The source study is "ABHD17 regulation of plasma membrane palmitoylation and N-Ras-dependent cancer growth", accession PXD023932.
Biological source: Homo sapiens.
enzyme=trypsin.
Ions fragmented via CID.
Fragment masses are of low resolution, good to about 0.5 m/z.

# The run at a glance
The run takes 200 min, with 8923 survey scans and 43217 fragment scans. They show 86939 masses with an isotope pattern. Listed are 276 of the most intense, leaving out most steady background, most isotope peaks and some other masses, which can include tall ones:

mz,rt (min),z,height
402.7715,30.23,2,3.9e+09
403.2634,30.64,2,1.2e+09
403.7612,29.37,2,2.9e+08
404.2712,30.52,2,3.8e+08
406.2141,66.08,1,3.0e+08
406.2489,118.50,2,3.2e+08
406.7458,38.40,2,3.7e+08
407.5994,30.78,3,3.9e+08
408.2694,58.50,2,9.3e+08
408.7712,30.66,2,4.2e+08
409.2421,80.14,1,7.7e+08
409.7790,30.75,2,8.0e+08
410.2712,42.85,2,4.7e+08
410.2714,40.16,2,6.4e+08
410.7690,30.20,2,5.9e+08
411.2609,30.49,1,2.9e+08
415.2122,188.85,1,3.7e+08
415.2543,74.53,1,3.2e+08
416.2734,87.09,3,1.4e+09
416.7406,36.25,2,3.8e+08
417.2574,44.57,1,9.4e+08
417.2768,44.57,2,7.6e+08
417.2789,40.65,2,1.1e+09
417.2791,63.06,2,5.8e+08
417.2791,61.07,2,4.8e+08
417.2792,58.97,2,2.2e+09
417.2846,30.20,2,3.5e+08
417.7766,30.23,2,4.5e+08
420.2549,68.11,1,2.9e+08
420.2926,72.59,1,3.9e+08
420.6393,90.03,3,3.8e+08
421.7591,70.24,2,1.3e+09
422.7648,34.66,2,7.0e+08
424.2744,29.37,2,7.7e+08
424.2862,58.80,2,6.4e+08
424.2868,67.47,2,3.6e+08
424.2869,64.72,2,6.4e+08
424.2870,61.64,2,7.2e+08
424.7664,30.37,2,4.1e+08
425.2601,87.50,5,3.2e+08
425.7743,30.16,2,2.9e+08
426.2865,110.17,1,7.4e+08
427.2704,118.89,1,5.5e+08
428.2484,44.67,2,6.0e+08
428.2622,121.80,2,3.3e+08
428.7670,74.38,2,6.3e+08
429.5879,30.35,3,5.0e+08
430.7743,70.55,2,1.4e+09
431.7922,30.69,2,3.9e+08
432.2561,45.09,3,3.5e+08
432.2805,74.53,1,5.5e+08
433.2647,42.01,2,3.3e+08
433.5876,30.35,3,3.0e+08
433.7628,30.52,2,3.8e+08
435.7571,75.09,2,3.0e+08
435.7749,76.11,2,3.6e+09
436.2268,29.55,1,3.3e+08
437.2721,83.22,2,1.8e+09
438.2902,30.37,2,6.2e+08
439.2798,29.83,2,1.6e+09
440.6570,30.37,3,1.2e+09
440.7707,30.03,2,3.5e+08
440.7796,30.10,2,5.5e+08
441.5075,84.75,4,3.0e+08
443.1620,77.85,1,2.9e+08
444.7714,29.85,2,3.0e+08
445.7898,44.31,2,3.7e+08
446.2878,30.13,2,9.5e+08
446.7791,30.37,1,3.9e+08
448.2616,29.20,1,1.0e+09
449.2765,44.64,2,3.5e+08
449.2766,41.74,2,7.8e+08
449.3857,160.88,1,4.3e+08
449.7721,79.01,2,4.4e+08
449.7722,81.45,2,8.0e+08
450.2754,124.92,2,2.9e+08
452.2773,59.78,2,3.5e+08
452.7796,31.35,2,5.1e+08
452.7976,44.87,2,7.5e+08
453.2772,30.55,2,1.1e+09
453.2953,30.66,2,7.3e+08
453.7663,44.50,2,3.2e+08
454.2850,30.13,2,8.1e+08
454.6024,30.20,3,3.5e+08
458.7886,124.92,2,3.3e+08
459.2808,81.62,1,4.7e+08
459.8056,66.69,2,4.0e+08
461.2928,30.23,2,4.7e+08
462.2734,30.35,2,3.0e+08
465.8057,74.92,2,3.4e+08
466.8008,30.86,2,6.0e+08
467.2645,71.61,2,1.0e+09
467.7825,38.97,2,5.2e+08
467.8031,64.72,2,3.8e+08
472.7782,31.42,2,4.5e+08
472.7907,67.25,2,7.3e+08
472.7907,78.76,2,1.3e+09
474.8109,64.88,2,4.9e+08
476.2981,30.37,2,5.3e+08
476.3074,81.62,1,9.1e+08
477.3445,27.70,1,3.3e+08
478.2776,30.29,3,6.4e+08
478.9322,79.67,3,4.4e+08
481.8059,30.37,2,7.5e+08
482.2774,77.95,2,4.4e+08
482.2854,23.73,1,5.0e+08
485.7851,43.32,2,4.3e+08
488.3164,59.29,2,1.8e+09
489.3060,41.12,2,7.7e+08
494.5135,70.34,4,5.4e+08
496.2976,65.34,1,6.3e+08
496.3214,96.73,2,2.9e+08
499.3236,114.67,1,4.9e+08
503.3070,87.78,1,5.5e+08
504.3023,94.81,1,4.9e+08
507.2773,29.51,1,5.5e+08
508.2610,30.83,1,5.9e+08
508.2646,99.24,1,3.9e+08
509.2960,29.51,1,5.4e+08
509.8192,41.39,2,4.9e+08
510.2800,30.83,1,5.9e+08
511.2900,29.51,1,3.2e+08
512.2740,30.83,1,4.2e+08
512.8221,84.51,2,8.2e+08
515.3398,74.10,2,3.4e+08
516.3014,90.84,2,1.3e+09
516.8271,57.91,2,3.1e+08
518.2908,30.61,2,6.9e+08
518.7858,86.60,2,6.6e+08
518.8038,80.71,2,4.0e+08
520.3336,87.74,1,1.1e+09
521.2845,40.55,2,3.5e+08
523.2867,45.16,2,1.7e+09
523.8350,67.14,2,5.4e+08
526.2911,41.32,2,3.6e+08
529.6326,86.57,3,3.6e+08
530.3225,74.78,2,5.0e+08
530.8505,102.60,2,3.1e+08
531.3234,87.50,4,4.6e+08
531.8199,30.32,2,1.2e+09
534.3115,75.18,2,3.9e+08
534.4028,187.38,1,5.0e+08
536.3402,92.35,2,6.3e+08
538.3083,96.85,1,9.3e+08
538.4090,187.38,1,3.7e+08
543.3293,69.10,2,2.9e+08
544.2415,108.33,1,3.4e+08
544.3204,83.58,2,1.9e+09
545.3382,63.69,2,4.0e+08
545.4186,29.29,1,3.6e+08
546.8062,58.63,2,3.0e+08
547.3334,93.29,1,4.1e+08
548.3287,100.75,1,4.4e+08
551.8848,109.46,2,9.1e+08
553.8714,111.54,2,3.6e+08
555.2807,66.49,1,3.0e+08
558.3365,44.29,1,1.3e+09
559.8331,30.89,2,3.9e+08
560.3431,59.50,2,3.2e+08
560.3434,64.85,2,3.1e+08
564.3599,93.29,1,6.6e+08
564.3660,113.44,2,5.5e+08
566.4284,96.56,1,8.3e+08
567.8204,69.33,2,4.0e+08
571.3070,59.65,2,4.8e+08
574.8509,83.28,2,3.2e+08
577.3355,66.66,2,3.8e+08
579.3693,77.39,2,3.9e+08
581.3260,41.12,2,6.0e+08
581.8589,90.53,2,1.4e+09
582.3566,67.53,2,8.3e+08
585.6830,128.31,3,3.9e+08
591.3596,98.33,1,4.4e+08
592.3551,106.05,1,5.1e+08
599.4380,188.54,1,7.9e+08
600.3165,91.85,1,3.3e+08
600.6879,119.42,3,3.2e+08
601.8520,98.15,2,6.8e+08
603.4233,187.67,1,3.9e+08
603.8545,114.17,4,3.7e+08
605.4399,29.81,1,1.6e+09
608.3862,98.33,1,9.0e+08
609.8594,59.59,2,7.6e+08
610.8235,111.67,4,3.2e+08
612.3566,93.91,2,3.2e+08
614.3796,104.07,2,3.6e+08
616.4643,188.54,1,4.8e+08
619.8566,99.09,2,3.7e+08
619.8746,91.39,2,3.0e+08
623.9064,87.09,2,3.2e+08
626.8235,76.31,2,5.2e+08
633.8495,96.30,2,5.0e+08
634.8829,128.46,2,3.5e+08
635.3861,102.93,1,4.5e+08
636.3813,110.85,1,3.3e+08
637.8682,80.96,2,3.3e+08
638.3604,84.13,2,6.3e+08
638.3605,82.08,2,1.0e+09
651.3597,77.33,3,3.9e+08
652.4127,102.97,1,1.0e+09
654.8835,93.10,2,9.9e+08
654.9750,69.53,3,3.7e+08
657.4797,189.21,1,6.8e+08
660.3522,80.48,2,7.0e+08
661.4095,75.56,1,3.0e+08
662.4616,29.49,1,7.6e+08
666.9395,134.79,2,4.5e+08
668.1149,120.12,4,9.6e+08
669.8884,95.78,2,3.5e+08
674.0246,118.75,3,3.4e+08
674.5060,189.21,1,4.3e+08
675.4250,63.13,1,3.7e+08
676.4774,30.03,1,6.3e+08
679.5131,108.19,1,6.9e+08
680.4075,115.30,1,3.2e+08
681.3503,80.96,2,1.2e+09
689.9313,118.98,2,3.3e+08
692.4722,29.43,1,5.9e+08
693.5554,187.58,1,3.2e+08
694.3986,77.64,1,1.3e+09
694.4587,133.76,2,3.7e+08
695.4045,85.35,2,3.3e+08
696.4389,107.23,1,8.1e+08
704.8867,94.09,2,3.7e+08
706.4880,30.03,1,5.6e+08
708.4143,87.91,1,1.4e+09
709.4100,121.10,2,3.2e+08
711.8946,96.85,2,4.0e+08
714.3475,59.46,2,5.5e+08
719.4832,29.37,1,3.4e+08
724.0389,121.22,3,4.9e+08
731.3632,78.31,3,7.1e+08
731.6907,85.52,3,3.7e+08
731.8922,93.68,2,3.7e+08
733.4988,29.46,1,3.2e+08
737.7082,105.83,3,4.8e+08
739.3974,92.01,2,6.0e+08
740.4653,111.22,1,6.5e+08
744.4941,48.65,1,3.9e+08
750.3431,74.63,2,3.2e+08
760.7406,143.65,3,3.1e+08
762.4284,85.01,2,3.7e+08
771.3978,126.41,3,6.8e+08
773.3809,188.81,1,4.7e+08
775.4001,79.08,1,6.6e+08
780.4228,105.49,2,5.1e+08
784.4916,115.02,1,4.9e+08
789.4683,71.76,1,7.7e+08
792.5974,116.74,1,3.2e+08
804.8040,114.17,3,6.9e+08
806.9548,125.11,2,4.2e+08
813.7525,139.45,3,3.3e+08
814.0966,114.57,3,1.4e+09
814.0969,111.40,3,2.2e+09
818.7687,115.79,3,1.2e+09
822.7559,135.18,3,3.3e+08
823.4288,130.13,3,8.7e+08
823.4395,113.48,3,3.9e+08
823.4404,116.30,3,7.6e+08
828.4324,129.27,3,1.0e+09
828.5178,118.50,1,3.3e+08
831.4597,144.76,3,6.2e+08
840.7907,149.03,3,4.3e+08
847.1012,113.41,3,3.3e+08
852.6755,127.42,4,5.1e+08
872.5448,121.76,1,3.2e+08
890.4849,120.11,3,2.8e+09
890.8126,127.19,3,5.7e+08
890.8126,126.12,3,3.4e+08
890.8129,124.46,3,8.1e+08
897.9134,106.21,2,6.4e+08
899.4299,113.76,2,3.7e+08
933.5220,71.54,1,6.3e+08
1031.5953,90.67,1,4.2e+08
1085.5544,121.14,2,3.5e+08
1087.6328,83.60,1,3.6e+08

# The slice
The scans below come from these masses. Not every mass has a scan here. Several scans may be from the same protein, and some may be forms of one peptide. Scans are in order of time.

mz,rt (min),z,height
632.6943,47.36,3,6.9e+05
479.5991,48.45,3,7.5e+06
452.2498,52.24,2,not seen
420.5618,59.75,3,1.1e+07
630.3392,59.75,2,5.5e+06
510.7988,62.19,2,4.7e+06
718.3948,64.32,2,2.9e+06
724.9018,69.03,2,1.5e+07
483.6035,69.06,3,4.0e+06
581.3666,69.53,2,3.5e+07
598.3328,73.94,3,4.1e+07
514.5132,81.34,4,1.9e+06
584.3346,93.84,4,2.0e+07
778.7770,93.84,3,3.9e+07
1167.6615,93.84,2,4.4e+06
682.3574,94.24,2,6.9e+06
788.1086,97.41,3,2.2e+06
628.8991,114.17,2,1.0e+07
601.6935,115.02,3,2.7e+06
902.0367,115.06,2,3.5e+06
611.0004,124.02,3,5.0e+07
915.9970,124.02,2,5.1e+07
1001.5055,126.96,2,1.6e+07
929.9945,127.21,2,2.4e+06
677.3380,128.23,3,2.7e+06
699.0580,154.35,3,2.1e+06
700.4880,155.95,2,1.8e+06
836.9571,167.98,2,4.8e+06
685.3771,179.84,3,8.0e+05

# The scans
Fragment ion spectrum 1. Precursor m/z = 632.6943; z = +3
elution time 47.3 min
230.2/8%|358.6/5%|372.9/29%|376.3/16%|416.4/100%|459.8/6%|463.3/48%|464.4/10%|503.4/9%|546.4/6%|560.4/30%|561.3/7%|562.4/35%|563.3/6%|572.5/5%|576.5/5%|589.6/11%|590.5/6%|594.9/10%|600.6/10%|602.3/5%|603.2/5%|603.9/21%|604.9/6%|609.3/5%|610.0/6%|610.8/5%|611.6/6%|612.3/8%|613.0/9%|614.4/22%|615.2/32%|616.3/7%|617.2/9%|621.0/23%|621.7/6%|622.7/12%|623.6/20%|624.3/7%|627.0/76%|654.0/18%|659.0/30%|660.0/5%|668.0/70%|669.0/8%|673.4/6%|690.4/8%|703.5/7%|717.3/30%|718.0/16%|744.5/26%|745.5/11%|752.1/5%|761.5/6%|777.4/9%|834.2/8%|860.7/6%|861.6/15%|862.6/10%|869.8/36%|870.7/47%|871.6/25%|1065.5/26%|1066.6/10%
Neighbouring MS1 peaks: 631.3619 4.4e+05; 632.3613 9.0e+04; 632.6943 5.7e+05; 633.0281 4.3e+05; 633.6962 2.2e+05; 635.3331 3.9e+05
ID: [TMT6plex]-K[TMT6plex]EDSSNSQVSK[TMT6plex] [0.99]
From: EF-hand calcium-binding domain-containing protein 14 (EFCAB14, O75071)
Ions assigned: 376.3 -> y1 | 416.4 -> b3^2+ | 459.8 -> b4^2+ | 463.3 -> y2 | 464.4 -> y2 isotope | 503.4 -> b5^2+ | 560.4 -> b6^2+ | 562.4 -> y3 | 563.3 -> y3 isotope | 594.9 -> b7-18^2+ | 603.9 -> b7^2+ | 627.0 -> precursor-18^3+ | 659.0 -> b8-18^2+ | 668.0 -> b8^2+ | 673.4 -> y4-17 | 690.4 -> y4 | 717.3 -> b9^2+ | 777.4 -> y5 | 1065.5 -> y8 | 1066.6 -> y8 isotope

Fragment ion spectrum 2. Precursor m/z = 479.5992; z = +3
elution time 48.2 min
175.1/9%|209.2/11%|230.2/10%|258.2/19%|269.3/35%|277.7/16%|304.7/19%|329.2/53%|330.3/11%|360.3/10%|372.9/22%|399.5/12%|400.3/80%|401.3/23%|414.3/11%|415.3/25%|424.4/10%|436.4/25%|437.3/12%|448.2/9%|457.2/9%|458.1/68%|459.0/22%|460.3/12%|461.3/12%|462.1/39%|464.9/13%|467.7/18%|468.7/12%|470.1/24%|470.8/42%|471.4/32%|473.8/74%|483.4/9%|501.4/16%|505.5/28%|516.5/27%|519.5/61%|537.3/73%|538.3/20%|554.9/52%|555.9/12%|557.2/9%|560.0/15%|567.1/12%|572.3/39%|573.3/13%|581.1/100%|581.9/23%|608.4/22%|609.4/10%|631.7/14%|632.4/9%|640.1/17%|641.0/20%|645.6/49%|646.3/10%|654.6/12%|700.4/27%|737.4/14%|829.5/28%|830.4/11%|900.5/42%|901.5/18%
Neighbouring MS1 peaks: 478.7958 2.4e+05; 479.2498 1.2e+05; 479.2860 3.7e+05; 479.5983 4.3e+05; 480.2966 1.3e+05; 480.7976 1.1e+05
ID: [TMT6plex]-AISAQEAHAPGR [0.99]
From: Carbohydrate sulfotransferase 13 (CHST13, Q8NET6)
Ions assigned: 175.1 -> y1 | 269.3 -> y5^2+ | 304.7 -> y6^2+ | 329.2 -> y3 | 400.3 -> y4 | 401.3 -> y4 isotope | 414.3 -> b2 | 415.3 -> b6^2+ | 473.8 -> precursor-18^3+ | 483.4 -> b3-18 | 501.4 -> b3 | 519.5 -> b8^2+ | 537.3 -> y5 | 538.3 -> y5 isotope | 554.9 -> b9^2+ | 572.3 -> b4 | 573.3 -> b4 isotope | 608.4 -> y6 | 609.4 -> y6 isotope | 700.4 -> b5 | 737.4 -> y7 | 829.5 -> b6 | 830.4 -> b6 isotope | 900.5 -> b7 | 901.5 -> b7 isotope

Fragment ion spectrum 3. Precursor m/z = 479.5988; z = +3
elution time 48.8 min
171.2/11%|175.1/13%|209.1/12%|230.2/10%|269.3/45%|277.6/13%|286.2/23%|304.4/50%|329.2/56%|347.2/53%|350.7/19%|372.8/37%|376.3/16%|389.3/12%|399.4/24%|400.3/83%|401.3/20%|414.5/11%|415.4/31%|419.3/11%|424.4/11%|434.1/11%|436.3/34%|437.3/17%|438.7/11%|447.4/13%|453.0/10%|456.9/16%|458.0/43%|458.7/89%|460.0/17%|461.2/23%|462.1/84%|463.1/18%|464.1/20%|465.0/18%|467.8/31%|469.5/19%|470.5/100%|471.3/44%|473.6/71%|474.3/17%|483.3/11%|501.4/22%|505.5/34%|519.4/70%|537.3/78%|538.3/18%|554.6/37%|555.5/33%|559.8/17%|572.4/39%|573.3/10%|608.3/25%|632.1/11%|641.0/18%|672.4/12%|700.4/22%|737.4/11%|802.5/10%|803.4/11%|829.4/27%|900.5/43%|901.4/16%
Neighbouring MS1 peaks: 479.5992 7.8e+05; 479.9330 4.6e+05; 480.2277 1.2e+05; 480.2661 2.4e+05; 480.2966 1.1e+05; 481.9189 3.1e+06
The same precursor as scan 2. Recurring here: scan 2's b9^2+, y1, y3, y4, y5, y5^2+, y6 and y7.
ID: [TMT6plex]-AISAQEAHAPGR [0.99]
From: Carbohydrate sulfotransferase 13 (CHST13, Q8NET6)
Ions assigned: 175.1 -> y1 | 269.3 -> y5^2+ | 329.2 -> y3 | 400.3 -> y4 | 401.3 -> y4 isotope | 415.4 -> b6^2+ | 473.6 -> precursor-18^3+ | 483.3 -> b3-18 | 501.4 -> b3 | 519.4 -> b8^2+ | 537.3 -> y5 | 538.3 -> y5 isotope | 554.6 -> b9^2+ | 572.4 -> b4 | 573.3 -> b4 isotope | 608.3 -> y6 | 632.1 -> b11^2+ | 672.4 -> a5 | 700.4 -> b5 | 737.4 -> y7 | 829.4 -> b6 | 900.5 -> b7 | 901.4 -> b7 isotope

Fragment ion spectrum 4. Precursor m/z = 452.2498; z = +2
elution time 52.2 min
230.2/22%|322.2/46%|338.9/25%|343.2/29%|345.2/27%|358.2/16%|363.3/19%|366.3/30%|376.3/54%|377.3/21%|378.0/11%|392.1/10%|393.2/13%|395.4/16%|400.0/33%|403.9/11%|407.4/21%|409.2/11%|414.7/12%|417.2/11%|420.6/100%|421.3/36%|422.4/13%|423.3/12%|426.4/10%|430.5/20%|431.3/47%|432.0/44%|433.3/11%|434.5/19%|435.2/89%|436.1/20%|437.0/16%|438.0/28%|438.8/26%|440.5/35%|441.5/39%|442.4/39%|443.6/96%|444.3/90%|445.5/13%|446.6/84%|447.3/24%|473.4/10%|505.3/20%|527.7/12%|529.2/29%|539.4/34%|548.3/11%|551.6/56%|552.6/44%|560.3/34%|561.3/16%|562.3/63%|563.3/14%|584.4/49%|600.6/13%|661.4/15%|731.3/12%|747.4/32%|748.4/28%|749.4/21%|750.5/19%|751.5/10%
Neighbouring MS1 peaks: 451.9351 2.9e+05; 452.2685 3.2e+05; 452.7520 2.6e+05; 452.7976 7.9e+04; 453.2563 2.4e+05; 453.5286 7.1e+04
ID: no confident match

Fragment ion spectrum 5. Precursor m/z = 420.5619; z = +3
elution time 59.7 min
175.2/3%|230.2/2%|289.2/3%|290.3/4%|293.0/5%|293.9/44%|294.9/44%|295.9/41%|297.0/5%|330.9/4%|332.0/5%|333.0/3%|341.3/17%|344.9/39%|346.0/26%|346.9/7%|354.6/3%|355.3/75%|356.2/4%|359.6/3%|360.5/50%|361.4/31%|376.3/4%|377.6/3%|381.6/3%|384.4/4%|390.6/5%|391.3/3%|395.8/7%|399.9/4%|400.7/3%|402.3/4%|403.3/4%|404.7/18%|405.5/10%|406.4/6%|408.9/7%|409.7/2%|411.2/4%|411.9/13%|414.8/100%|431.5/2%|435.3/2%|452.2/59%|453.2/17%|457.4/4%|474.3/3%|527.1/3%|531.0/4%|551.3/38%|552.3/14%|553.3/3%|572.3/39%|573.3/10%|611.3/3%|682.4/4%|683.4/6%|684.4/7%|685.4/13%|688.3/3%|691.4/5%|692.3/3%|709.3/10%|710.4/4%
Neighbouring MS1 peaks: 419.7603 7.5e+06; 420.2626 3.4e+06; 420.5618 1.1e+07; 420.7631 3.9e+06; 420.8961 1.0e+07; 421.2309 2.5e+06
ID: [TMT6plex]-NLDHVYNR [0.99]
From: Leukocyte antigen CD37 (CD37, P11049)
Ions assigned: 175.2 -> y1 | 289.2 -> y2 | 344.9 -> y5^2+ | 355.3 -> b4^2+ | 404.7 -> b5^2+ | 414.8 -> precursor-18^3+ | 452.2 -> y3 | 453.2 -> y3 isotope | 457.4 -> b2 | 551.3 -> y4 | 552.3 -> y4 isotope | 572.3 -> b3 | 573.3 -> b3 isotope | 688.3 -> y5 | 709.3 -> b4 | 710.4 -> b4 isotope

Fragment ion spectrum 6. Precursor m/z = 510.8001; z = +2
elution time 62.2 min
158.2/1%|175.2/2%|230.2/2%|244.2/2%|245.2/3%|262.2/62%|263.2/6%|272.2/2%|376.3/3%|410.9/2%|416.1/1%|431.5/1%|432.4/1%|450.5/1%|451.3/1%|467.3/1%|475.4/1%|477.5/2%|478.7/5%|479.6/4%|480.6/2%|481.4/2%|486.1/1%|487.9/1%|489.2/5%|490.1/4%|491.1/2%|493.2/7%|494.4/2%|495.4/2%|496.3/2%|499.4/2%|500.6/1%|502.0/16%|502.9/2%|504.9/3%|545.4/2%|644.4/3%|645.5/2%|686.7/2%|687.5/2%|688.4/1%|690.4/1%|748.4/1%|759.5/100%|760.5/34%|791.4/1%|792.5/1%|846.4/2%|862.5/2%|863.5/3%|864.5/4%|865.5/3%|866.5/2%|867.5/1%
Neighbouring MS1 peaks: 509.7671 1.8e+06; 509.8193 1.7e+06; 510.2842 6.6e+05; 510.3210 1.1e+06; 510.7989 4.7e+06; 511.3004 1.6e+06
ID: [TMT6plex]-TTLVDSR [0.80]
Ions assigned: 175.2 -> y1 | 244.2 -> y2-18 | 245.2 -> y2-17 | 262.2 -> y2 | 502.0 -> precursor-18^2+ | 545.4 -> b3 | 644.4 -> b4 | 645.5 -> b4 isotope | 759.5 -> b5 | 760.5 -> b5 isotope

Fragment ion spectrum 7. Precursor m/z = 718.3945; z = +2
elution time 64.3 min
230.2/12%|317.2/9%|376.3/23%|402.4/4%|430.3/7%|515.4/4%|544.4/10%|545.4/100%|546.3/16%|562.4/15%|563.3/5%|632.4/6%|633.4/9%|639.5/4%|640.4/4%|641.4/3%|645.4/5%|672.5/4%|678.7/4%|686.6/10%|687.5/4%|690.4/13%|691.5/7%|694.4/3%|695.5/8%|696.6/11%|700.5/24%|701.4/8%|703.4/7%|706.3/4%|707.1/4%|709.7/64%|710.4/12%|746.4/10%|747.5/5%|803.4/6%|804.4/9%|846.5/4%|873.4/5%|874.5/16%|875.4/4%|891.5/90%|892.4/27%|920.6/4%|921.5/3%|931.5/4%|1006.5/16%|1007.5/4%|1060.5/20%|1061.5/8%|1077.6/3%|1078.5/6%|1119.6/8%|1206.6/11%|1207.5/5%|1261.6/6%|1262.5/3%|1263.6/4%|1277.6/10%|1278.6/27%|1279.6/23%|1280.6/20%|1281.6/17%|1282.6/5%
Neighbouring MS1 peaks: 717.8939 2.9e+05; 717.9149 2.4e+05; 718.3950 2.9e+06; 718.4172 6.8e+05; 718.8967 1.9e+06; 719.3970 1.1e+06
ID: [TMT6plex]-SLDSNGAGEK[TMT6plex] [0.99]
From: Bcl-2-like protein 13 (BCL2L13, Q9BXK5)
Ions assigned: 317.2 -> b1 | 376.3 -> y1 | 430.3 -> b2 | 544.4 -> y3-18 | 545.4 -> b3 | 546.3 -> b3 isotope | 562.4 -> y3 | 563.3 -> y3 isotope | 632.4 -> b4 | 633.4 -> y4 | 672.5 -> y5-18 | 690.4 -> y5 | 691.5 -> y5 isotope | 709.7 -> precursor-18^2+ | 746.4 -> b5 | 747.5 -> b5 isotope | 803.4 -> b6 | 804.4 -> y6 | 846.5 -> a7 | 873.4 -> y7-18 | 874.5 -> b7 | 875.4 -> b7 isotope | 891.5 -> y7 | 892.4 -> y7 isotope | 931.5 -> b8 | 1006.5 -> y8 | 1007.5 -> y8 isotope | 1060.5 -> b9 | 1061.5 -> b9 isotope | 1119.6 -> y9

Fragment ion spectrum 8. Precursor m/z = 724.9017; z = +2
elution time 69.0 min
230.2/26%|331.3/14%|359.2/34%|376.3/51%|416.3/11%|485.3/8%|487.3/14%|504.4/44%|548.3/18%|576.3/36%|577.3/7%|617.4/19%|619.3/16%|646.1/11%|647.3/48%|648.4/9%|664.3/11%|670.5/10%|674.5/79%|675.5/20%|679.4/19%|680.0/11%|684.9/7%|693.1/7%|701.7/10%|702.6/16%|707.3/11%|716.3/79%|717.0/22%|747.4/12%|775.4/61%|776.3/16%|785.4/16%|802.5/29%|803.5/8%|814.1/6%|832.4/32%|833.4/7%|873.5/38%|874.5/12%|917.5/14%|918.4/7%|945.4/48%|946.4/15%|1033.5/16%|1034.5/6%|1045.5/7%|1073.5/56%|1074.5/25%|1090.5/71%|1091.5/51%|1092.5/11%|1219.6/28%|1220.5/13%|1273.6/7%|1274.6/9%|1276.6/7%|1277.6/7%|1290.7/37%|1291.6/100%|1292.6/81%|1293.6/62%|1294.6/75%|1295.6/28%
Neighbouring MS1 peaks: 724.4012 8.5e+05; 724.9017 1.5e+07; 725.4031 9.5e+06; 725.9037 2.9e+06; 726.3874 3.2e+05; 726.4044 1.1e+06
ID: [TMT6plex]-EGC[Carbamidomethyl]AQGLQK[TMT6plex] [0.99]
From: Leukocyte antigen CD37 (CD37, P11049)
Ions assigned: 331.3 -> a1 | 359.2 -> b1 | 376.3 -> y1 | 416.3 -> b2 | 487.3 -> y2-17 | 504.4 -> y2 | 548.3 -> a3 | 576.3 -> b3 | 577.3 -> b3 isotope | 617.4 -> y3 | 619.3 -> a4 | 647.3 -> b4 | 648.4 -> b4 isotope | 674.5 -> y4 | 675.5 -> y4 isotope | 716.3 -> precursor-18^2+ | 747.4 -> a5 | 775.4 -> b5 | 776.3 -> b5 isotope | 785.4 -> y5-17 | 802.5 -> y5 | 803.5 -> y5 isotope | 832.4 -> b6 | 833.4 -> b6 isotope | 873.5 -> y6 | 874.5 -> y6 isotope | 917.5 -> a7 | 945.4 -> b7 | 946.4 -> b7 isotope | 1033.5 -> y7 | 1034.5 -> y7 isotope | 1045.5 -> a8 | 1073.5 -> b8 | 1074.5 -> b8 isotope | 1090.5 -> y8 | 1091.5 -> y8 isotope

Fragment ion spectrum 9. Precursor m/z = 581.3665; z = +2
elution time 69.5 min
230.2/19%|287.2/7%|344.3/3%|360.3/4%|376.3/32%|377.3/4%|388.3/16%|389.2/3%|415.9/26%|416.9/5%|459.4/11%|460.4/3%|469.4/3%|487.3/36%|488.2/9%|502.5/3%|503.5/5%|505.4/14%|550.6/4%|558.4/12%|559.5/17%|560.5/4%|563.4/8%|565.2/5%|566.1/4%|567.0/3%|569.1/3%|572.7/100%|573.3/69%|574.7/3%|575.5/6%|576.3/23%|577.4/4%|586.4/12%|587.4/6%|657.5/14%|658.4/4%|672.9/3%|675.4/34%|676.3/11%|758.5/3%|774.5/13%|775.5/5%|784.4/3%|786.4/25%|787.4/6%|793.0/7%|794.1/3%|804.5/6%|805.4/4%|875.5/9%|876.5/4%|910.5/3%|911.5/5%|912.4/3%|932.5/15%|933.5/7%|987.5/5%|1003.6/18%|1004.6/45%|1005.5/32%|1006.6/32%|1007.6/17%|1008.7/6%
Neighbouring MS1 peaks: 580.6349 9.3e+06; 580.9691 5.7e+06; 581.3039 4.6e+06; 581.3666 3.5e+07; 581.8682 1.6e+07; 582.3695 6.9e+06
ID: [TMT6plex]-GTVVAEK[TMT6plex] [0.99]
From: Coronin-1A (CORO1A, P31146)
Ions assigned: 287.2 -> b1 | 360.3 -> a2 | 376.3 -> y1 | 377.3 -> y1 isotope | 388.3 -> b2 | 389.2 -> b2 isotope | 459.4 -> a3 | 469.4 -> b3-18 | 487.3 -> b3 | 488.2 -> b3 isotope | 505.4 -> y2 | 558.4 -> a4 or y3-18 | 572.7 -> precursor-18^2+ | 573.3 -> precursor-17^2+ | 576.3 -> y3 | 577.4 -> y3 isotope | 586.4 -> b4 | 587.4 -> b4 isotope | 657.5 -> b5 | 675.4 -> y4 | 676.3 -> y4 isotope | 758.5 -> a6 | 774.5 -> y5 | 775.5 -> y5 isotope | 786.4 -> b6 | 787.4 -> b6 isotope | 875.5 -> y6 | 876.5 -> y6 isotope

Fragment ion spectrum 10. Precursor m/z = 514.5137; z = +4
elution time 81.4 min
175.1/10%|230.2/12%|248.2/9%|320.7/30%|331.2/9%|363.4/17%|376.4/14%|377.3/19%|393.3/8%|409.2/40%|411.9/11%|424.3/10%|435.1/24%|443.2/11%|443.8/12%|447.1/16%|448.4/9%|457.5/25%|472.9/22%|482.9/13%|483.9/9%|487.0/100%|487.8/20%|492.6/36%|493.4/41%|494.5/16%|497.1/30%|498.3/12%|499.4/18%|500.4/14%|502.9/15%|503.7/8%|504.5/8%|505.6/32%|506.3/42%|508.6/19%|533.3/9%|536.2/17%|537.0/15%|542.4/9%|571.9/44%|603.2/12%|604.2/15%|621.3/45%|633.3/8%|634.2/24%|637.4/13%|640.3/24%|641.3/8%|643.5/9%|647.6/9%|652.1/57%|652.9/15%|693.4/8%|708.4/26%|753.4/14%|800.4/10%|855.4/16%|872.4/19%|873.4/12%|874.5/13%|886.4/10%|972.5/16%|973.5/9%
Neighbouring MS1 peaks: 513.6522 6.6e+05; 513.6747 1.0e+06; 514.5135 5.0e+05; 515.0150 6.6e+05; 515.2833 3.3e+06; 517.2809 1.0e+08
ID: [TMT6plex]-HSADIC[Carbamidomethyl]AVPAESHIYR [0.90]
From: Leukocyte antigen CD37 (CD37, P11049)
Ions assigned: 175.1 -> y1 | 320.7 -> b4^2+ | 377.3 -> b5^2+ | 435.1 -> y11^3+ | 457.5 -> b6^2+ | 487.0 -> y8^2+ | 492.6 -> b7^2+ | 542.4 -> b8^2+ | 571.9 -> y10^2+ | 640.3 -> b4 | 641.3 -> b4 isotope | 652.1 -> y11^2+ | 708.4 -> y12^2+ | 753.4 -> b5 | 972.5 -> y8 | 973.5 -> y8 isotope

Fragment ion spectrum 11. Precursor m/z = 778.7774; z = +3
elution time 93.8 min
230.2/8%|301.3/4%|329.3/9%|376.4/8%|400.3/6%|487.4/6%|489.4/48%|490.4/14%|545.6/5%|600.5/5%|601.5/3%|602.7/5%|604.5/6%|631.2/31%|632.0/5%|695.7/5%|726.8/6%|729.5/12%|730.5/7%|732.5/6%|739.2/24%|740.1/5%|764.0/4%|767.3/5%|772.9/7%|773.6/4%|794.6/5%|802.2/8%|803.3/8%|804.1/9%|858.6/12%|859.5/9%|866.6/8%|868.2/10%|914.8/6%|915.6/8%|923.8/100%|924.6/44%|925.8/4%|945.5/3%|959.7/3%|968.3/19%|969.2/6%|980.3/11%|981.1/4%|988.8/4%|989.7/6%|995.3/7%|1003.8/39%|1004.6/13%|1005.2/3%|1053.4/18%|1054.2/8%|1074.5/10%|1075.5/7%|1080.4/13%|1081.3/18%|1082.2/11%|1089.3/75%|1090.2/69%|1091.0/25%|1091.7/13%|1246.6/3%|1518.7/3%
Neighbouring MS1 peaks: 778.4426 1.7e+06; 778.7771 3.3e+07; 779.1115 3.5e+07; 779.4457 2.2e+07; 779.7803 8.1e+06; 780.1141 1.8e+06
ID: [TMT6plex]-VASLEESEGNK[TMT6plex]QDLK[TMT6plex] [0.99]
From: Cytoskeleton-associated protein 4 (CKAP4, Q07065)
Ions assigned: 301.3 -> a1 | 329.3 -> b1 | 376.4 -> y1 | 400.3 -> b2 | 487.4 -> b3 | 489.4 -> y2 | 490.4 -> y2 isotope | 545.6 -> y5^2+ | 600.5 -> b4 | 602.7 -> y6^2+ | 604.5 -> y3 | 631.2 -> y7^2+ | 695.7 -> y8^2+ | 729.5 -> b5 | 730.5 -> b5 isotope | 732.5 -> y4 | 739.2 -> y9^2+ | 772.9 -> precursor-18^3+ | 794.6 -> y10-18^2+ | 802.2 -> b11^2+ | 858.6 -> b6 | 868.2 -> y11^2+ | 915.6 -> y12-18^2+ | 923.8 -> b13^2+ | 945.5 -> b7 | 968.3 -> y13^2+ | 980.3 -> b14^2+ | 1003.8 -> y14^2+ | 1074.5 -> b8 | 1075.5 -> b8 isotope

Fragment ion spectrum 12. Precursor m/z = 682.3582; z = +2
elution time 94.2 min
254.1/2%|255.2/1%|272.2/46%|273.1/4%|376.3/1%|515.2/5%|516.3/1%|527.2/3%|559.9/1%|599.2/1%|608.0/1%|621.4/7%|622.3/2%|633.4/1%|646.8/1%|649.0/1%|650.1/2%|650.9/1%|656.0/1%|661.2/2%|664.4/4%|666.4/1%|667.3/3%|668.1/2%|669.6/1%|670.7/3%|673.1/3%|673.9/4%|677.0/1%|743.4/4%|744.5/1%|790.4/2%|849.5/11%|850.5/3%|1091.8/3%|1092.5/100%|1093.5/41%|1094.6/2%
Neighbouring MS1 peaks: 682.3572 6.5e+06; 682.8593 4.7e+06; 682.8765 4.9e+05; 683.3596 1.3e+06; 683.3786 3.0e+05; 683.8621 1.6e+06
ID: [TMT6plex]-LYDLDQDPR [0.85]
From: Carbohydrate sulfotransferase 13 (CHST13, Q8NET6)
Ions assigned: 254.1 -> y2-18 | 272.2 -> y2 | 515.2 -> y4 | 516.3 -> y4 isotope | 621.4 -> b3 | 622.3 -> b3 isotope | 743.4 -> y6 | 744.5 -> y6 isotope | 849.5 -> b5 | 850.5 -> b5 isotope | 1092.5 -> b7 | 1093.5 -> b7 isotope

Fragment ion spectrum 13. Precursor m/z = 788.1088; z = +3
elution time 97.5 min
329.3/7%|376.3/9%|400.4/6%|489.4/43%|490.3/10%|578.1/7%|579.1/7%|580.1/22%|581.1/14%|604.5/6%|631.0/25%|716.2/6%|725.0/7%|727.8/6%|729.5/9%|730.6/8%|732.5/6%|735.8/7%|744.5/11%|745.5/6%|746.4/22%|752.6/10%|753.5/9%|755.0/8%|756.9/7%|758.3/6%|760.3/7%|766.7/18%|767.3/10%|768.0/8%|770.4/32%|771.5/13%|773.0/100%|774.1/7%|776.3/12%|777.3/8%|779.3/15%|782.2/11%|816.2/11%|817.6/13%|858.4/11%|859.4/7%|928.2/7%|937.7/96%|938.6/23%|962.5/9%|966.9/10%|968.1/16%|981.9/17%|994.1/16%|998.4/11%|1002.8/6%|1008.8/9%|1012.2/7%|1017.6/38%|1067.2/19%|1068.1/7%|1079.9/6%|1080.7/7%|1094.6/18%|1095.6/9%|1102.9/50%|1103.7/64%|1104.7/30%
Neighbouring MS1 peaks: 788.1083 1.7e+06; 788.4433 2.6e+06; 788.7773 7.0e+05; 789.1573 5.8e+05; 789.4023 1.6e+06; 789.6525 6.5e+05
Relative to scan 11, the neutral mass is about 27.99 Da heavier. Recurring here: that scan's b2, b5, b6, y1, y2, y3, y4 and y7^2+. Moved by the same mass, divided by the ion's charge: scan 11's b11^2+ to 816.2, b13^2+ to 937.7, b14^2+ to 994.1, y13^2+ to 981.9, y14^2+ to 1017.6.
ID: [TMT6plex]-VASLEES[Formyl]EGNK[TMT6plex]QDLK[TMT6plex] [0.85]
From: Cytoskeleton-associated protein 4 (CKAP4, Q07065)
Ions assigned: 329.3 -> b1 | 376.3 -> y1 | 400.4 -> b2 | 489.4 -> y2 | 490.3 -> y2 isotope | 604.5 -> y3 | 631.0 -> y7^2+ | 729.5 -> b5 | 732.5 -> y4 | 782.2 -> precursor-18^3+ | 816.2 -> b11^2+ | 817.6 -> y10^2+ | 858.4 -> b6 | 859.4 -> b6 isotope | 937.7 -> b13^2+ | 981.9 -> y13^2+ | 994.1 -> b14^2+ | 1017.6 -> y14^2+

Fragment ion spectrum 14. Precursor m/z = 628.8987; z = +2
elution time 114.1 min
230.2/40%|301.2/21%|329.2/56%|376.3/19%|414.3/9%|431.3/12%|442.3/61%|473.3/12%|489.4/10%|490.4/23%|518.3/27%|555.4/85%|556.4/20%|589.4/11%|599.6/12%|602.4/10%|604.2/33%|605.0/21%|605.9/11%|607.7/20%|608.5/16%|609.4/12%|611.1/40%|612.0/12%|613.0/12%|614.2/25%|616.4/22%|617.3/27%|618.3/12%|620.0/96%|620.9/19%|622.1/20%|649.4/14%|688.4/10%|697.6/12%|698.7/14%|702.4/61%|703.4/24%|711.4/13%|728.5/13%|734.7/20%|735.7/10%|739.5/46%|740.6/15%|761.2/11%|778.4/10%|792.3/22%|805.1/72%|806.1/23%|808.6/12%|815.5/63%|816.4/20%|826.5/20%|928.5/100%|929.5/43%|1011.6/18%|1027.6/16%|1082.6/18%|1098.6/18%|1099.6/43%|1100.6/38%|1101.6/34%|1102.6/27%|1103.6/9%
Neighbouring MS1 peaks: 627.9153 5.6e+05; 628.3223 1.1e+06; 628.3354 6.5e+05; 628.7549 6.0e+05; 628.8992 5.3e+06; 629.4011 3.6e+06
ID: [TMT6plex]-VLLALSGQAR [0.99]
From: Carbohydrate sulfotransferase 13 (CHST13, Q8NET6)
Ions assigned: 301.2 -> a1 | 329.2 -> b1 | 414.3 -> a2 | 431.3 -> y4 | 442.3 -> b2 | 518.3 -> y5 | 555.4 -> b3 | 556.4 -> b3 isotope | 620.0 -> precursor-18^2+ | 702.4 -> y7 | 703.4 -> y7 isotope | 739.5 -> b5 | 740.6 -> b5 isotope | 808.6 -> b6-18 | 815.5 -> y8 | 816.4 -> y8 isotope | 826.5 -> b6 | 928.5 -> y9 | 929.5 -> y9 isotope | 1011.6 -> b8 | 1082.6 -> b9

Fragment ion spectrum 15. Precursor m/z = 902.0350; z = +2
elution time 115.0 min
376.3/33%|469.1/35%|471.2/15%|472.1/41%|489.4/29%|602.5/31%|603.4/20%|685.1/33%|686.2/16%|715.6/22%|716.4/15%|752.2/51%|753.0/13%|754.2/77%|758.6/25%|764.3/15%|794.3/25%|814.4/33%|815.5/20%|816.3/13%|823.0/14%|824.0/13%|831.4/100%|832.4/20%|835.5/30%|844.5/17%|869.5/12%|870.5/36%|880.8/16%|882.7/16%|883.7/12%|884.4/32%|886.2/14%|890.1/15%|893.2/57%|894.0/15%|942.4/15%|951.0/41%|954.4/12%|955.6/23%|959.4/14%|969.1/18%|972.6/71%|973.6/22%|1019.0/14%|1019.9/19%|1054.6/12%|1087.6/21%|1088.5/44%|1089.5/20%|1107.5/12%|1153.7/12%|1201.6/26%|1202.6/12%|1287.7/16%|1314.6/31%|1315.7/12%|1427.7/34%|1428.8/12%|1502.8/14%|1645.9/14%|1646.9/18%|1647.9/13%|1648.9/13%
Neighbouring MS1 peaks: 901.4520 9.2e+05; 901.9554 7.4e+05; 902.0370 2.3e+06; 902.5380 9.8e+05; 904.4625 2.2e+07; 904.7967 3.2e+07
ID: [TMT6plex]-ASQSLDQEILLK[TMT6plex] [0.99]
From: Bcl-2-like protein 13 (BCL2L13, Q9BXK5)
Ions assigned: 376.3 -> y1 | 489.4 -> y2 | 602.5 -> y3 | 715.6 -> y4 | 716.4 -> b5 | 752.2 -> y11^2+ | 814.4 -> b6-17 | 815.5 -> b6-17 isotope | 831.4 -> b6 | 832.4 -> b6 isotope | 844.5 -> y5 | 893.2 -> precursor-18^2+ | 942.4 -> b7-17 | 955.6 -> y6-17 | 959.4 -> b7 | 972.6 -> y6 | 973.6 -> y6 isotope | 1087.6 -> y7 | 1088.5 -> b8 | 1089.5 -> b8 isotope | 1201.6 -> b9 | 1202.6 -> b9 isotope | 1287.7 -> y9 | 1314.6 -> b10 | 1315.7 -> b10 isotope | 1427.7 -> b11 | 1428.8 -> b11 isotope | 1502.8 -> y11

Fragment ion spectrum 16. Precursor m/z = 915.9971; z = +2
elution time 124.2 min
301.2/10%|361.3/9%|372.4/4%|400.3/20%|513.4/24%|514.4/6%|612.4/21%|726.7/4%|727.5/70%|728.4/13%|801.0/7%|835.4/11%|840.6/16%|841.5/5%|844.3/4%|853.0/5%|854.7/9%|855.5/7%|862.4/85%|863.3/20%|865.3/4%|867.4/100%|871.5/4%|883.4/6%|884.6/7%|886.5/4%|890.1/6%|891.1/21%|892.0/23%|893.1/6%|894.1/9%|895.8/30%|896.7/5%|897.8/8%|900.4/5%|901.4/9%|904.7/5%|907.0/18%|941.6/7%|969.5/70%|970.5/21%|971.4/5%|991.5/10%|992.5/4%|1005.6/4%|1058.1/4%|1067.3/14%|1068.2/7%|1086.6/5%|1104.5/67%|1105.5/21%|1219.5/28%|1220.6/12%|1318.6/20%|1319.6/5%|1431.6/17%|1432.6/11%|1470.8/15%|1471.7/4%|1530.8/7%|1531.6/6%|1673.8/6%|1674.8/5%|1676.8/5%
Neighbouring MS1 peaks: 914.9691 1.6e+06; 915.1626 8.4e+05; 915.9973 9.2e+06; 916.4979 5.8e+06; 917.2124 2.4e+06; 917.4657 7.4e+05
ID: [TMT6plex]-AVLVDLEPGTMDSVR [0.99]
From: Tubulin beta-4B chain (TUBB4B, P68371) (or a close relative)
Ions assigned: 301.2 -> b1 | 361.3 -> y3 | 372.4 -> a2 | 400.3 -> b2 | 513.4 -> b3 | 514.4 -> b3 isotope | 612.4 -> b4 | 727.5 -> b5 | 728.4 -> b5 isotope | 840.6 -> b6 | 841.5 -> b6 isotope | 844.3 -> y8-18 | 862.4 -> y8 | 863.3 -> y8 isotope | 907.0 -> precursor-18^2+ | 941.6 -> a7 | 969.5 -> b7 | 970.5 -> b7 isotope | 991.5 -> y9 | 992.5 -> y9 isotope | 1086.6 -> y10-18 | 1104.5 -> y10 | 1105.5 -> y10 isotope | 1219.5 -> y11 | 1220.6 -> y11 isotope | 1318.6 -> y12 | 1319.6 -> y12 isotope | 1431.6 -> y13 | 1432.6 -> y13 isotope | 1470.8 -> b12 | 1471.7 -> b12 isotope | 1530.8 -> y14 | 1531.6 -> y14 isotope

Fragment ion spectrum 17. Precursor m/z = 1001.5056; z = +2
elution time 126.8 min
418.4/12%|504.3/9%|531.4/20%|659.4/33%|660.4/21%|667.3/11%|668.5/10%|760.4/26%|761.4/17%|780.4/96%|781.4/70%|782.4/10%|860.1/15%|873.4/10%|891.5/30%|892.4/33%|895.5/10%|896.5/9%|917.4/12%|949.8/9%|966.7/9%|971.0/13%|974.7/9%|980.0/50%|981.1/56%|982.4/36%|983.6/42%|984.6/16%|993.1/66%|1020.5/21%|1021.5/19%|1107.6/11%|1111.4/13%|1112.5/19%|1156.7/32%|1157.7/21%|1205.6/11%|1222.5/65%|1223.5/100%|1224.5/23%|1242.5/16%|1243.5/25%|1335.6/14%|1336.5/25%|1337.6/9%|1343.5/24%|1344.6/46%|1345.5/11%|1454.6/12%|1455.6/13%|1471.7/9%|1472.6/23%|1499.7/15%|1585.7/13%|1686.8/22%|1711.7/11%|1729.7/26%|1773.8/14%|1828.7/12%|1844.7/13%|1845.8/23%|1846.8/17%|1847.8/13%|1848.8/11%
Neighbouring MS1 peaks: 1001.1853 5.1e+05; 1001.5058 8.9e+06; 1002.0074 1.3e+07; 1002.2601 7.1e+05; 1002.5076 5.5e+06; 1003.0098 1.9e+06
ID: [TMT6plex]-STLQTMESDIYTEVR [0.99]
From: Cytoskeleton-associated protein 4 (CKAP4, Q07065)
Ions assigned: 504.3 -> y4 | 531.4 -> b3 | 659.4 -> b4 | 667.3 -> y5 | 760.4 -> b5 | 780.4 -> y6 | 873.4 -> b6-18 | 891.5 -> b6 | 895.5 -> y7 | 982.4 -> y8 | 1020.5 -> b7 | 1107.6 -> b8 | 1111.4 -> y9 | 1205.6 -> b9-17 | 1222.5 -> b9 | 1242.5 -> y10 | 1335.6 -> b10 | 1343.5 -> y11 | 1454.6 -> y12-17 | 1455.6 -> y12-17 isotope | 1471.7 -> y12 | 1711.7 -> b13-17

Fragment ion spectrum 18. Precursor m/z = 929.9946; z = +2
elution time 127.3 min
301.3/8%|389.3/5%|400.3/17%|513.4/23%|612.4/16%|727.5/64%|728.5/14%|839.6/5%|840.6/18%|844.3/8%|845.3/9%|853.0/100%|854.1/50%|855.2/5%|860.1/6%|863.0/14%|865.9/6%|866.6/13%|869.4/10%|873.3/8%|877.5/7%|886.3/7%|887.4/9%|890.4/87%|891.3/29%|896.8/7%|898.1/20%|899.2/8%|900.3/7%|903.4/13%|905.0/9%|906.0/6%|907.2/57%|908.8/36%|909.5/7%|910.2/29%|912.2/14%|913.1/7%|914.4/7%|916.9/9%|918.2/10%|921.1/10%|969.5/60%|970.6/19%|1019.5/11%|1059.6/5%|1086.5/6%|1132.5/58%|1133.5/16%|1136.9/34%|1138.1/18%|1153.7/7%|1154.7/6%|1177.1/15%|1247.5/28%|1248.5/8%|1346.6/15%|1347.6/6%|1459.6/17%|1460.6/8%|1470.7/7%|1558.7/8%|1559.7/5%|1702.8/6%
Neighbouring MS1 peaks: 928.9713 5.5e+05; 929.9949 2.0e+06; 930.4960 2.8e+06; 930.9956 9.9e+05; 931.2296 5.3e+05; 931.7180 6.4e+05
Against scan 16, the neutral mass is about 27.99 Da heavier. Shared peaks include scan 16's b1, b2, b3, b4, b5, b6, b7 and b12. Moved by the same mass: that scan's y3 to 389.3, y8 to 890.4, y9 to 1019.5, y10 to 1132.5, y11 to 1247.5.
ID: [TMT6plex]-AVLVDLEPGTMDS[Formyl]VR [0.85]
From: Tubulin beta-4B chain (TUBB4B, P68371) (or a close relative)
Ions assigned: 301.3 -> b1 | 389.3 -> y3 | 400.3 -> b2 | 513.4 -> b3 | 612.4 -> b4 | 727.5 -> b5 | 728.5 -> b5 isotope | 840.6 -> b6 | 873.3 -> y8-17 | 890.4 -> y8 | 891.3 -> y8 isotope | 921.1 -> precursor-18^2+ | 969.5 -> b7 | 970.6 -> b7 isotope | 1019.5 -> y9 | 1132.5 -> y10 | 1133.5 -> y10 isotope | 1247.5 -> y11 | 1248.5 -> y11 isotope | 1346.6 -> y12 | 1347.6 -> y12 isotope | 1459.6 -> y13 | 1460.6 -> y13 isotope | 1470.7 -> b12 | 1558.7 -> y14 | 1559.7 -> y14 isotope

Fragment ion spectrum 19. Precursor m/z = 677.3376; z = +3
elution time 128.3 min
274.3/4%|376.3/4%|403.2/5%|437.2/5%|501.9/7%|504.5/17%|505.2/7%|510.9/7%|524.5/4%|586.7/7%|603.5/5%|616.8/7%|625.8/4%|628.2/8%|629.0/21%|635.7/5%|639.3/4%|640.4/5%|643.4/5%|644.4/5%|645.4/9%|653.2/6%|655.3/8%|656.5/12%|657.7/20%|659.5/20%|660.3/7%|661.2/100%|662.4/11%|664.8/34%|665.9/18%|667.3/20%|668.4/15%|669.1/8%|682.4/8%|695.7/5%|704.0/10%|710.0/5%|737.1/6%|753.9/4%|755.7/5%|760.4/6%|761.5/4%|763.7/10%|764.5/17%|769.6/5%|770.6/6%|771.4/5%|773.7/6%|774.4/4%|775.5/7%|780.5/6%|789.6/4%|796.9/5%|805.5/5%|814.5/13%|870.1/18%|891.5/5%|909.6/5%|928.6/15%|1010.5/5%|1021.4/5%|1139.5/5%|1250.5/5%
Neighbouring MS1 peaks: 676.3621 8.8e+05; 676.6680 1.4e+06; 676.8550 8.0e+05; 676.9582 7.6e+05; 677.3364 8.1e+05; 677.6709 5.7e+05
ID: [TMT6plex]-STLQTMES[Formyl]DIYTEVR [0.40]
From: Cytoskeleton-associated protein 4 (CKAP4, Q07065), if the peptide is right
Ions assigned: 274.3 -> y2 | 403.2 -> y3 | 504.5 -> y4 | 510.9 -> b7^2+ | 659.5 -> b4 | 667.3 -> y5 | 682.4 -> b10^2+ | 760.4 -> b5 | 763.7 -> b11^2+ or y6-17 | 780.5 -> y6 | 814.5 -> b12^2+ | 870.1 -> b13-18^2+ | 891.5 -> b6 | 928.6 -> b14^2+ | 1010.5 -> y8 | 1139.5 -> y9 | 1250.5 -> b9

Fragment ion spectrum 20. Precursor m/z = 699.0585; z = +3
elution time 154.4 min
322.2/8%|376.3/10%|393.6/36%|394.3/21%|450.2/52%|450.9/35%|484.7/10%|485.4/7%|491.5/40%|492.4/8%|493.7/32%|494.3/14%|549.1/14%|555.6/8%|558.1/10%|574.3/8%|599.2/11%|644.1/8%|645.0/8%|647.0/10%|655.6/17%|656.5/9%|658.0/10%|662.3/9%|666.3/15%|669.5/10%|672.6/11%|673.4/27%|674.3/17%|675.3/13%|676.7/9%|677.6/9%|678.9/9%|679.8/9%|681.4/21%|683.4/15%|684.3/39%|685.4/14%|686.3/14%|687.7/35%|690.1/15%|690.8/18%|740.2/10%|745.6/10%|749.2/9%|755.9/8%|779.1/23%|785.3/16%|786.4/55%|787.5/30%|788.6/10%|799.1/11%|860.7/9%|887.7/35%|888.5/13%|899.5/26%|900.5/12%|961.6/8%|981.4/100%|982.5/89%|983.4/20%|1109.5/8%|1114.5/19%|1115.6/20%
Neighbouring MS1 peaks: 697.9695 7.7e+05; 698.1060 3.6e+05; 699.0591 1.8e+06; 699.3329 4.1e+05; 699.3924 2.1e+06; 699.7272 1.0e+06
ID: [TMT6plex]-ALQMLLSQPVTYQAFR [0.99]
From: Bcl-2-like protein 13 (BCL2L13, Q9BXK5)
Ions assigned: 322.2 -> y2 | 450.2 -> b6^2+ | 491.5 -> y8^2+ | 555.6 -> y9^2+ | 655.6 -> y11^2+ | 666.3 -> y5-18 | 673.4 -> b4 | 684.3 -> y5 | 685.4 -> y5 isotope | 779.1 -> b12-18^2+ | 785.3 -> y6 | 786.4 -> b5 | 787.5 -> b5 isotope | 887.7 -> b14^2+ | 899.5 -> b6 | 900.5 -> b6 isotope | 981.4 -> y8 | 1109.5 -> y9 | 1114.5 -> b8

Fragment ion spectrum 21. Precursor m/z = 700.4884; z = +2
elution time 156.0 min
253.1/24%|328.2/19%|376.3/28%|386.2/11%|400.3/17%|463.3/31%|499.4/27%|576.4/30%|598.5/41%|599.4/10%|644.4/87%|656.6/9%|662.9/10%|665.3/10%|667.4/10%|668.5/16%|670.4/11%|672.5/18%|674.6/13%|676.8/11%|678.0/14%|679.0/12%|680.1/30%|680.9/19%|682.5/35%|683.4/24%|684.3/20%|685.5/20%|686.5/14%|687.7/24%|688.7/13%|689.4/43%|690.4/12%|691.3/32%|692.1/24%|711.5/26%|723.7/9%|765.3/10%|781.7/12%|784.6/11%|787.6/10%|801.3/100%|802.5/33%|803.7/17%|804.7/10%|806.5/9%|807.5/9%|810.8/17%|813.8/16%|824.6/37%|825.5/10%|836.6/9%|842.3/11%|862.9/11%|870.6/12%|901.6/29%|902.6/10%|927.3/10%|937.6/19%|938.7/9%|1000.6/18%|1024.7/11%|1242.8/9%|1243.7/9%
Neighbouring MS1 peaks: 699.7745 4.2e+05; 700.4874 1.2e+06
ID: [TMT6plex]-GLVVLLISK[TMT6plex] [0.99]
From: All trans-polyprenyl-diphosphate synthase PDSS2 (PDSS2, Q86YH6)
Ions assigned: 376.3 -> y1 | 400.3 -> b2 | 463.3 -> y2 | 499.4 -> b3 | 576.4 -> y3 | 598.5 -> b4 | 599.4 -> b4 isotope | 689.4 -> y4 | 690.4 -> y4 isotope | 691.3 -> precursor-18^2+ | 711.5 -> b5 | 784.6 -> y5-18 | 802.5 -> y5 | 803.7 -> y5 isotope | 806.5 -> b6-18 | 824.6 -> b6 | 825.5 -> b6 isotope | 901.6 -> y6 | 902.6 -> y6 isotope | 937.6 -> b7 | 938.7 -> b7 isotope | 1000.6 -> y7 | 1024.7 -> b8

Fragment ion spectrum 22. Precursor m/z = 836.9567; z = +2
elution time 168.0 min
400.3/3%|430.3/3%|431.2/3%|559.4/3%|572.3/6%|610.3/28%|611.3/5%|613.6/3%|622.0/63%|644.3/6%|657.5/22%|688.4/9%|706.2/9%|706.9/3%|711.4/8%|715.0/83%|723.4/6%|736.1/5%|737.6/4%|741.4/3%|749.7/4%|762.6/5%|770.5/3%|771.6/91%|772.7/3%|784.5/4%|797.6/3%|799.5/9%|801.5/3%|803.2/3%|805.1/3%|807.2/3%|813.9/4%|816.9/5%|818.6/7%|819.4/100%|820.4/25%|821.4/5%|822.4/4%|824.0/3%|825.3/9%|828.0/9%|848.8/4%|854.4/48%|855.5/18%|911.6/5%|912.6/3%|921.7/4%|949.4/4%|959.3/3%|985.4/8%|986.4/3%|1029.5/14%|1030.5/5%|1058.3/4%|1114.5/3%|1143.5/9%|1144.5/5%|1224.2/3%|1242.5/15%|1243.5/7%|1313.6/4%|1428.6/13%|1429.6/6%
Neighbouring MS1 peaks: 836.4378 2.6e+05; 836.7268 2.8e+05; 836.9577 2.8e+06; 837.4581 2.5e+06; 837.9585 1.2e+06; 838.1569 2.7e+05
ID: [TMT6plex]-SIEEMPLNVADLI [0.99]
From: Eukaryotic initiation factor 4A-I (EIF4A1, P60842)
Ions assigned: 430.3 -> b2 | 431.2 -> y4 | 644.3 -> y6 | 688.4 -> b4 | 801.5 -> b5-18 | 819.4 -> b5 | 820.4 -> b5 isotope | 828.0 -> precursor-18^2+ | 854.4 -> y8 | 855.5 -> y8 isotope | 985.4 -> y9 | 986.4 -> y9 isotope | 1029.5 -> b7 | 1030.5 -> b7 isotope | 1114.5 -> y10 | 1143.5 -> b8 | 1144.5 -> b8 isotope | 1242.5 -> b9 | 1313.6 -> b10 | 1428.6 -> b11 | 1429.6 -> b11 isotope

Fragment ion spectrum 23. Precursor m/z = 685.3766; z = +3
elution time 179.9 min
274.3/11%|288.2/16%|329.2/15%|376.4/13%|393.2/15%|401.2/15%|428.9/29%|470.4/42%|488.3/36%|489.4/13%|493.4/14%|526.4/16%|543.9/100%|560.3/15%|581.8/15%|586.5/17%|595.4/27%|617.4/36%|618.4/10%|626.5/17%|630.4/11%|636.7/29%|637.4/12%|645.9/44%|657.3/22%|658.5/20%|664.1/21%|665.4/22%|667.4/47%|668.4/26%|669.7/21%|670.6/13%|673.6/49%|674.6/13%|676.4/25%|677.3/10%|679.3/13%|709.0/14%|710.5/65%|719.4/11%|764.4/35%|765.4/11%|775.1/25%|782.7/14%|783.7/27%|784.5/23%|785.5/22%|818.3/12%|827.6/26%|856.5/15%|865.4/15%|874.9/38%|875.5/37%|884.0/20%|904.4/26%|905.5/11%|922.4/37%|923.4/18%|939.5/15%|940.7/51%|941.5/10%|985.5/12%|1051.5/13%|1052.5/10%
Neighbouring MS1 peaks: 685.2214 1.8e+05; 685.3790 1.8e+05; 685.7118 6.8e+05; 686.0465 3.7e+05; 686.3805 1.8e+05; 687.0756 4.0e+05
ID: [TMT6plex]-VQSLQAT[Formyl]FGTFESILR [0.90]
From: Cytoskeleton-associated protein 4 (CKAP4, Q07065)
Ions assigned: 288.2 -> y2 | 329.2 -> b1 | 401.2 -> y3 | 488.3 -> y4 | 489.4 -> y4 isotope | 586.5 -> b9-18^2+ | 595.4 -> b9^2+ | 617.4 -> y5 | 618.4 -> y5 isotope | 645.9 -> b10^2+ | 657.3 -> b4 | 710.5 -> b11-18^2+ | 719.4 -> b11^2+ | 764.4 -> y6 | 765.4 -> y6 isotope | 775.1 -> b12-18^2+ | 827.6 -> b13^2+ | 856.5 -> b6 | 865.4 -> y7 | 874.9 -> b14-18^2+ | 884.0 -> b14^2+ | 922.4 -> y8 | 923.4 -> y8 isotope | 940.7 -> b15^2+ | 985.5 -> b7

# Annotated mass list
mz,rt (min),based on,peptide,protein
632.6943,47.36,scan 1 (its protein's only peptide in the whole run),[TMT6plex]-K[TMT6plex]EDSSNSQVSK[TMT6plex],EFCAB14 (rests on one peptide)
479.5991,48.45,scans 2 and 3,[TMT6plex]-AISAQEAHAPGR,CHST13
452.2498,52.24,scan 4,no label,-
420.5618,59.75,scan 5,[TMT6plex]-NLDHVYNR,CD37
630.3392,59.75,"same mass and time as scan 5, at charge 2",[TMT6plex]-NLDHVYNR,CD37
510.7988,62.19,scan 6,[TMT6plex]-TTLVDSR (uncertain),-
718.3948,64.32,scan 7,[TMT6plex]-SLDSNGAGEK[TMT6plex],BCL2L13
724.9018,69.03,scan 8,[TMT6plex]-EGC[Carbamidomethyl]AQGLQK[TMT6plex],CD37
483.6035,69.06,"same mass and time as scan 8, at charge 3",[TMT6plex]-EGC[Carbamidomethyl]AQGLQK[TMT6plex],CD37
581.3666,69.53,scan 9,[TMT6plex]-GTVVAEK[TMT6plex],CORO1A
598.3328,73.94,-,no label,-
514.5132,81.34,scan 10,[TMT6plex]-HSADIC[Carbamidomethyl]AVPAESHIYR,CD37
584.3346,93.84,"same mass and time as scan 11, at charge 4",[TMT6plex]-VASLEESEGNK[TMT6plex]QDLK[TMT6plex],CKAP4
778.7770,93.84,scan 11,[TMT6plex]-VASLEESEGNK[TMT6plex]QDLK[TMT6plex],CKAP4
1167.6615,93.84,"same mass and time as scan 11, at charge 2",[TMT6plex]-VASLEESEGNK[TMT6plex]QDLK[TMT6plex],CKAP4
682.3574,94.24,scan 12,[TMT6plex]-LYDLDQDPR,CHST13
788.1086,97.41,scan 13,[TMT6plex]-VASLEES[Formyl]EGNK[TMT6plex]QDLK[TMT6plex],CKAP4
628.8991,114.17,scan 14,[TMT6plex]-VLLALSGQAR,CHST13
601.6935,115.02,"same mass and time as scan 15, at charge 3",[TMT6plex]-ASQSLDQEILLK[TMT6plex],BCL2L13
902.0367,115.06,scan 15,[TMT6plex]-ASQSLDQEILLK[TMT6plex],BCL2L13
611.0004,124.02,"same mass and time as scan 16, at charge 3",[TMT6plex]-AVLVDLEPGTMDSVR,TUBB4B (or a close relative)
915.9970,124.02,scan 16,[TMT6plex]-AVLVDLEPGTMDSVR,TUBB4B (or a close relative)
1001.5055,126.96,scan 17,[TMT6plex]-STLQTMESDIYTEVR,CKAP4
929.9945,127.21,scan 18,[TMT6plex]-AVLVDLEPGTMDS[Formyl]VR,TUBB4B (or a close relative)
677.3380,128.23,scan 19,[TMT6plex]-STLQTMES[Formyl]DIYTEVR (only a guess),"CKAP4, if the peptide is right"
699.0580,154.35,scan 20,[TMT6plex]-ALQMLLSQPVTYQAFR,BCL2L13
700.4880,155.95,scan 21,[TMT6plex]-GLVVLLISK[TMT6plex],PDSS2
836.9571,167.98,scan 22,[TMT6plex]-SIEEMPLNVADLI,EIF4A1
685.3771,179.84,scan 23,[TMT6plex]-VQSLQAT[Formyl]FGTFESILR,CKAP4

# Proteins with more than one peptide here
- Scans 2, 3, 12 and 14: 3 peptides of Carbohydrate sulfotransferase 13 (CHST13, Q8NET6). These scans cover residues 55-63, 123-132 and 137-148 of its 341 residues.
- Scans 5, 8 and 10: 3 peptides of Leukocyte antigen CD37 (CD37, P11049). These scans cover residues 212-236 and 269-276 of its 281 residues.
- Scans 7, 15 and 20: 3 peptides of Bcl-2-like protein 13 (BCL2L13, Q9BXK5). These scans cover residues 47-58, 122-137 and 288-297 of its 485 residues.
- Scans 11, 13, 17 and 23: 3 peptides of Cytoskeleton-associated protein 4 (CKAP4, Q07065). These scans cover residues 162-177, 273-287 and 312-326 of its 602 residues. Scan 19 may belong here too.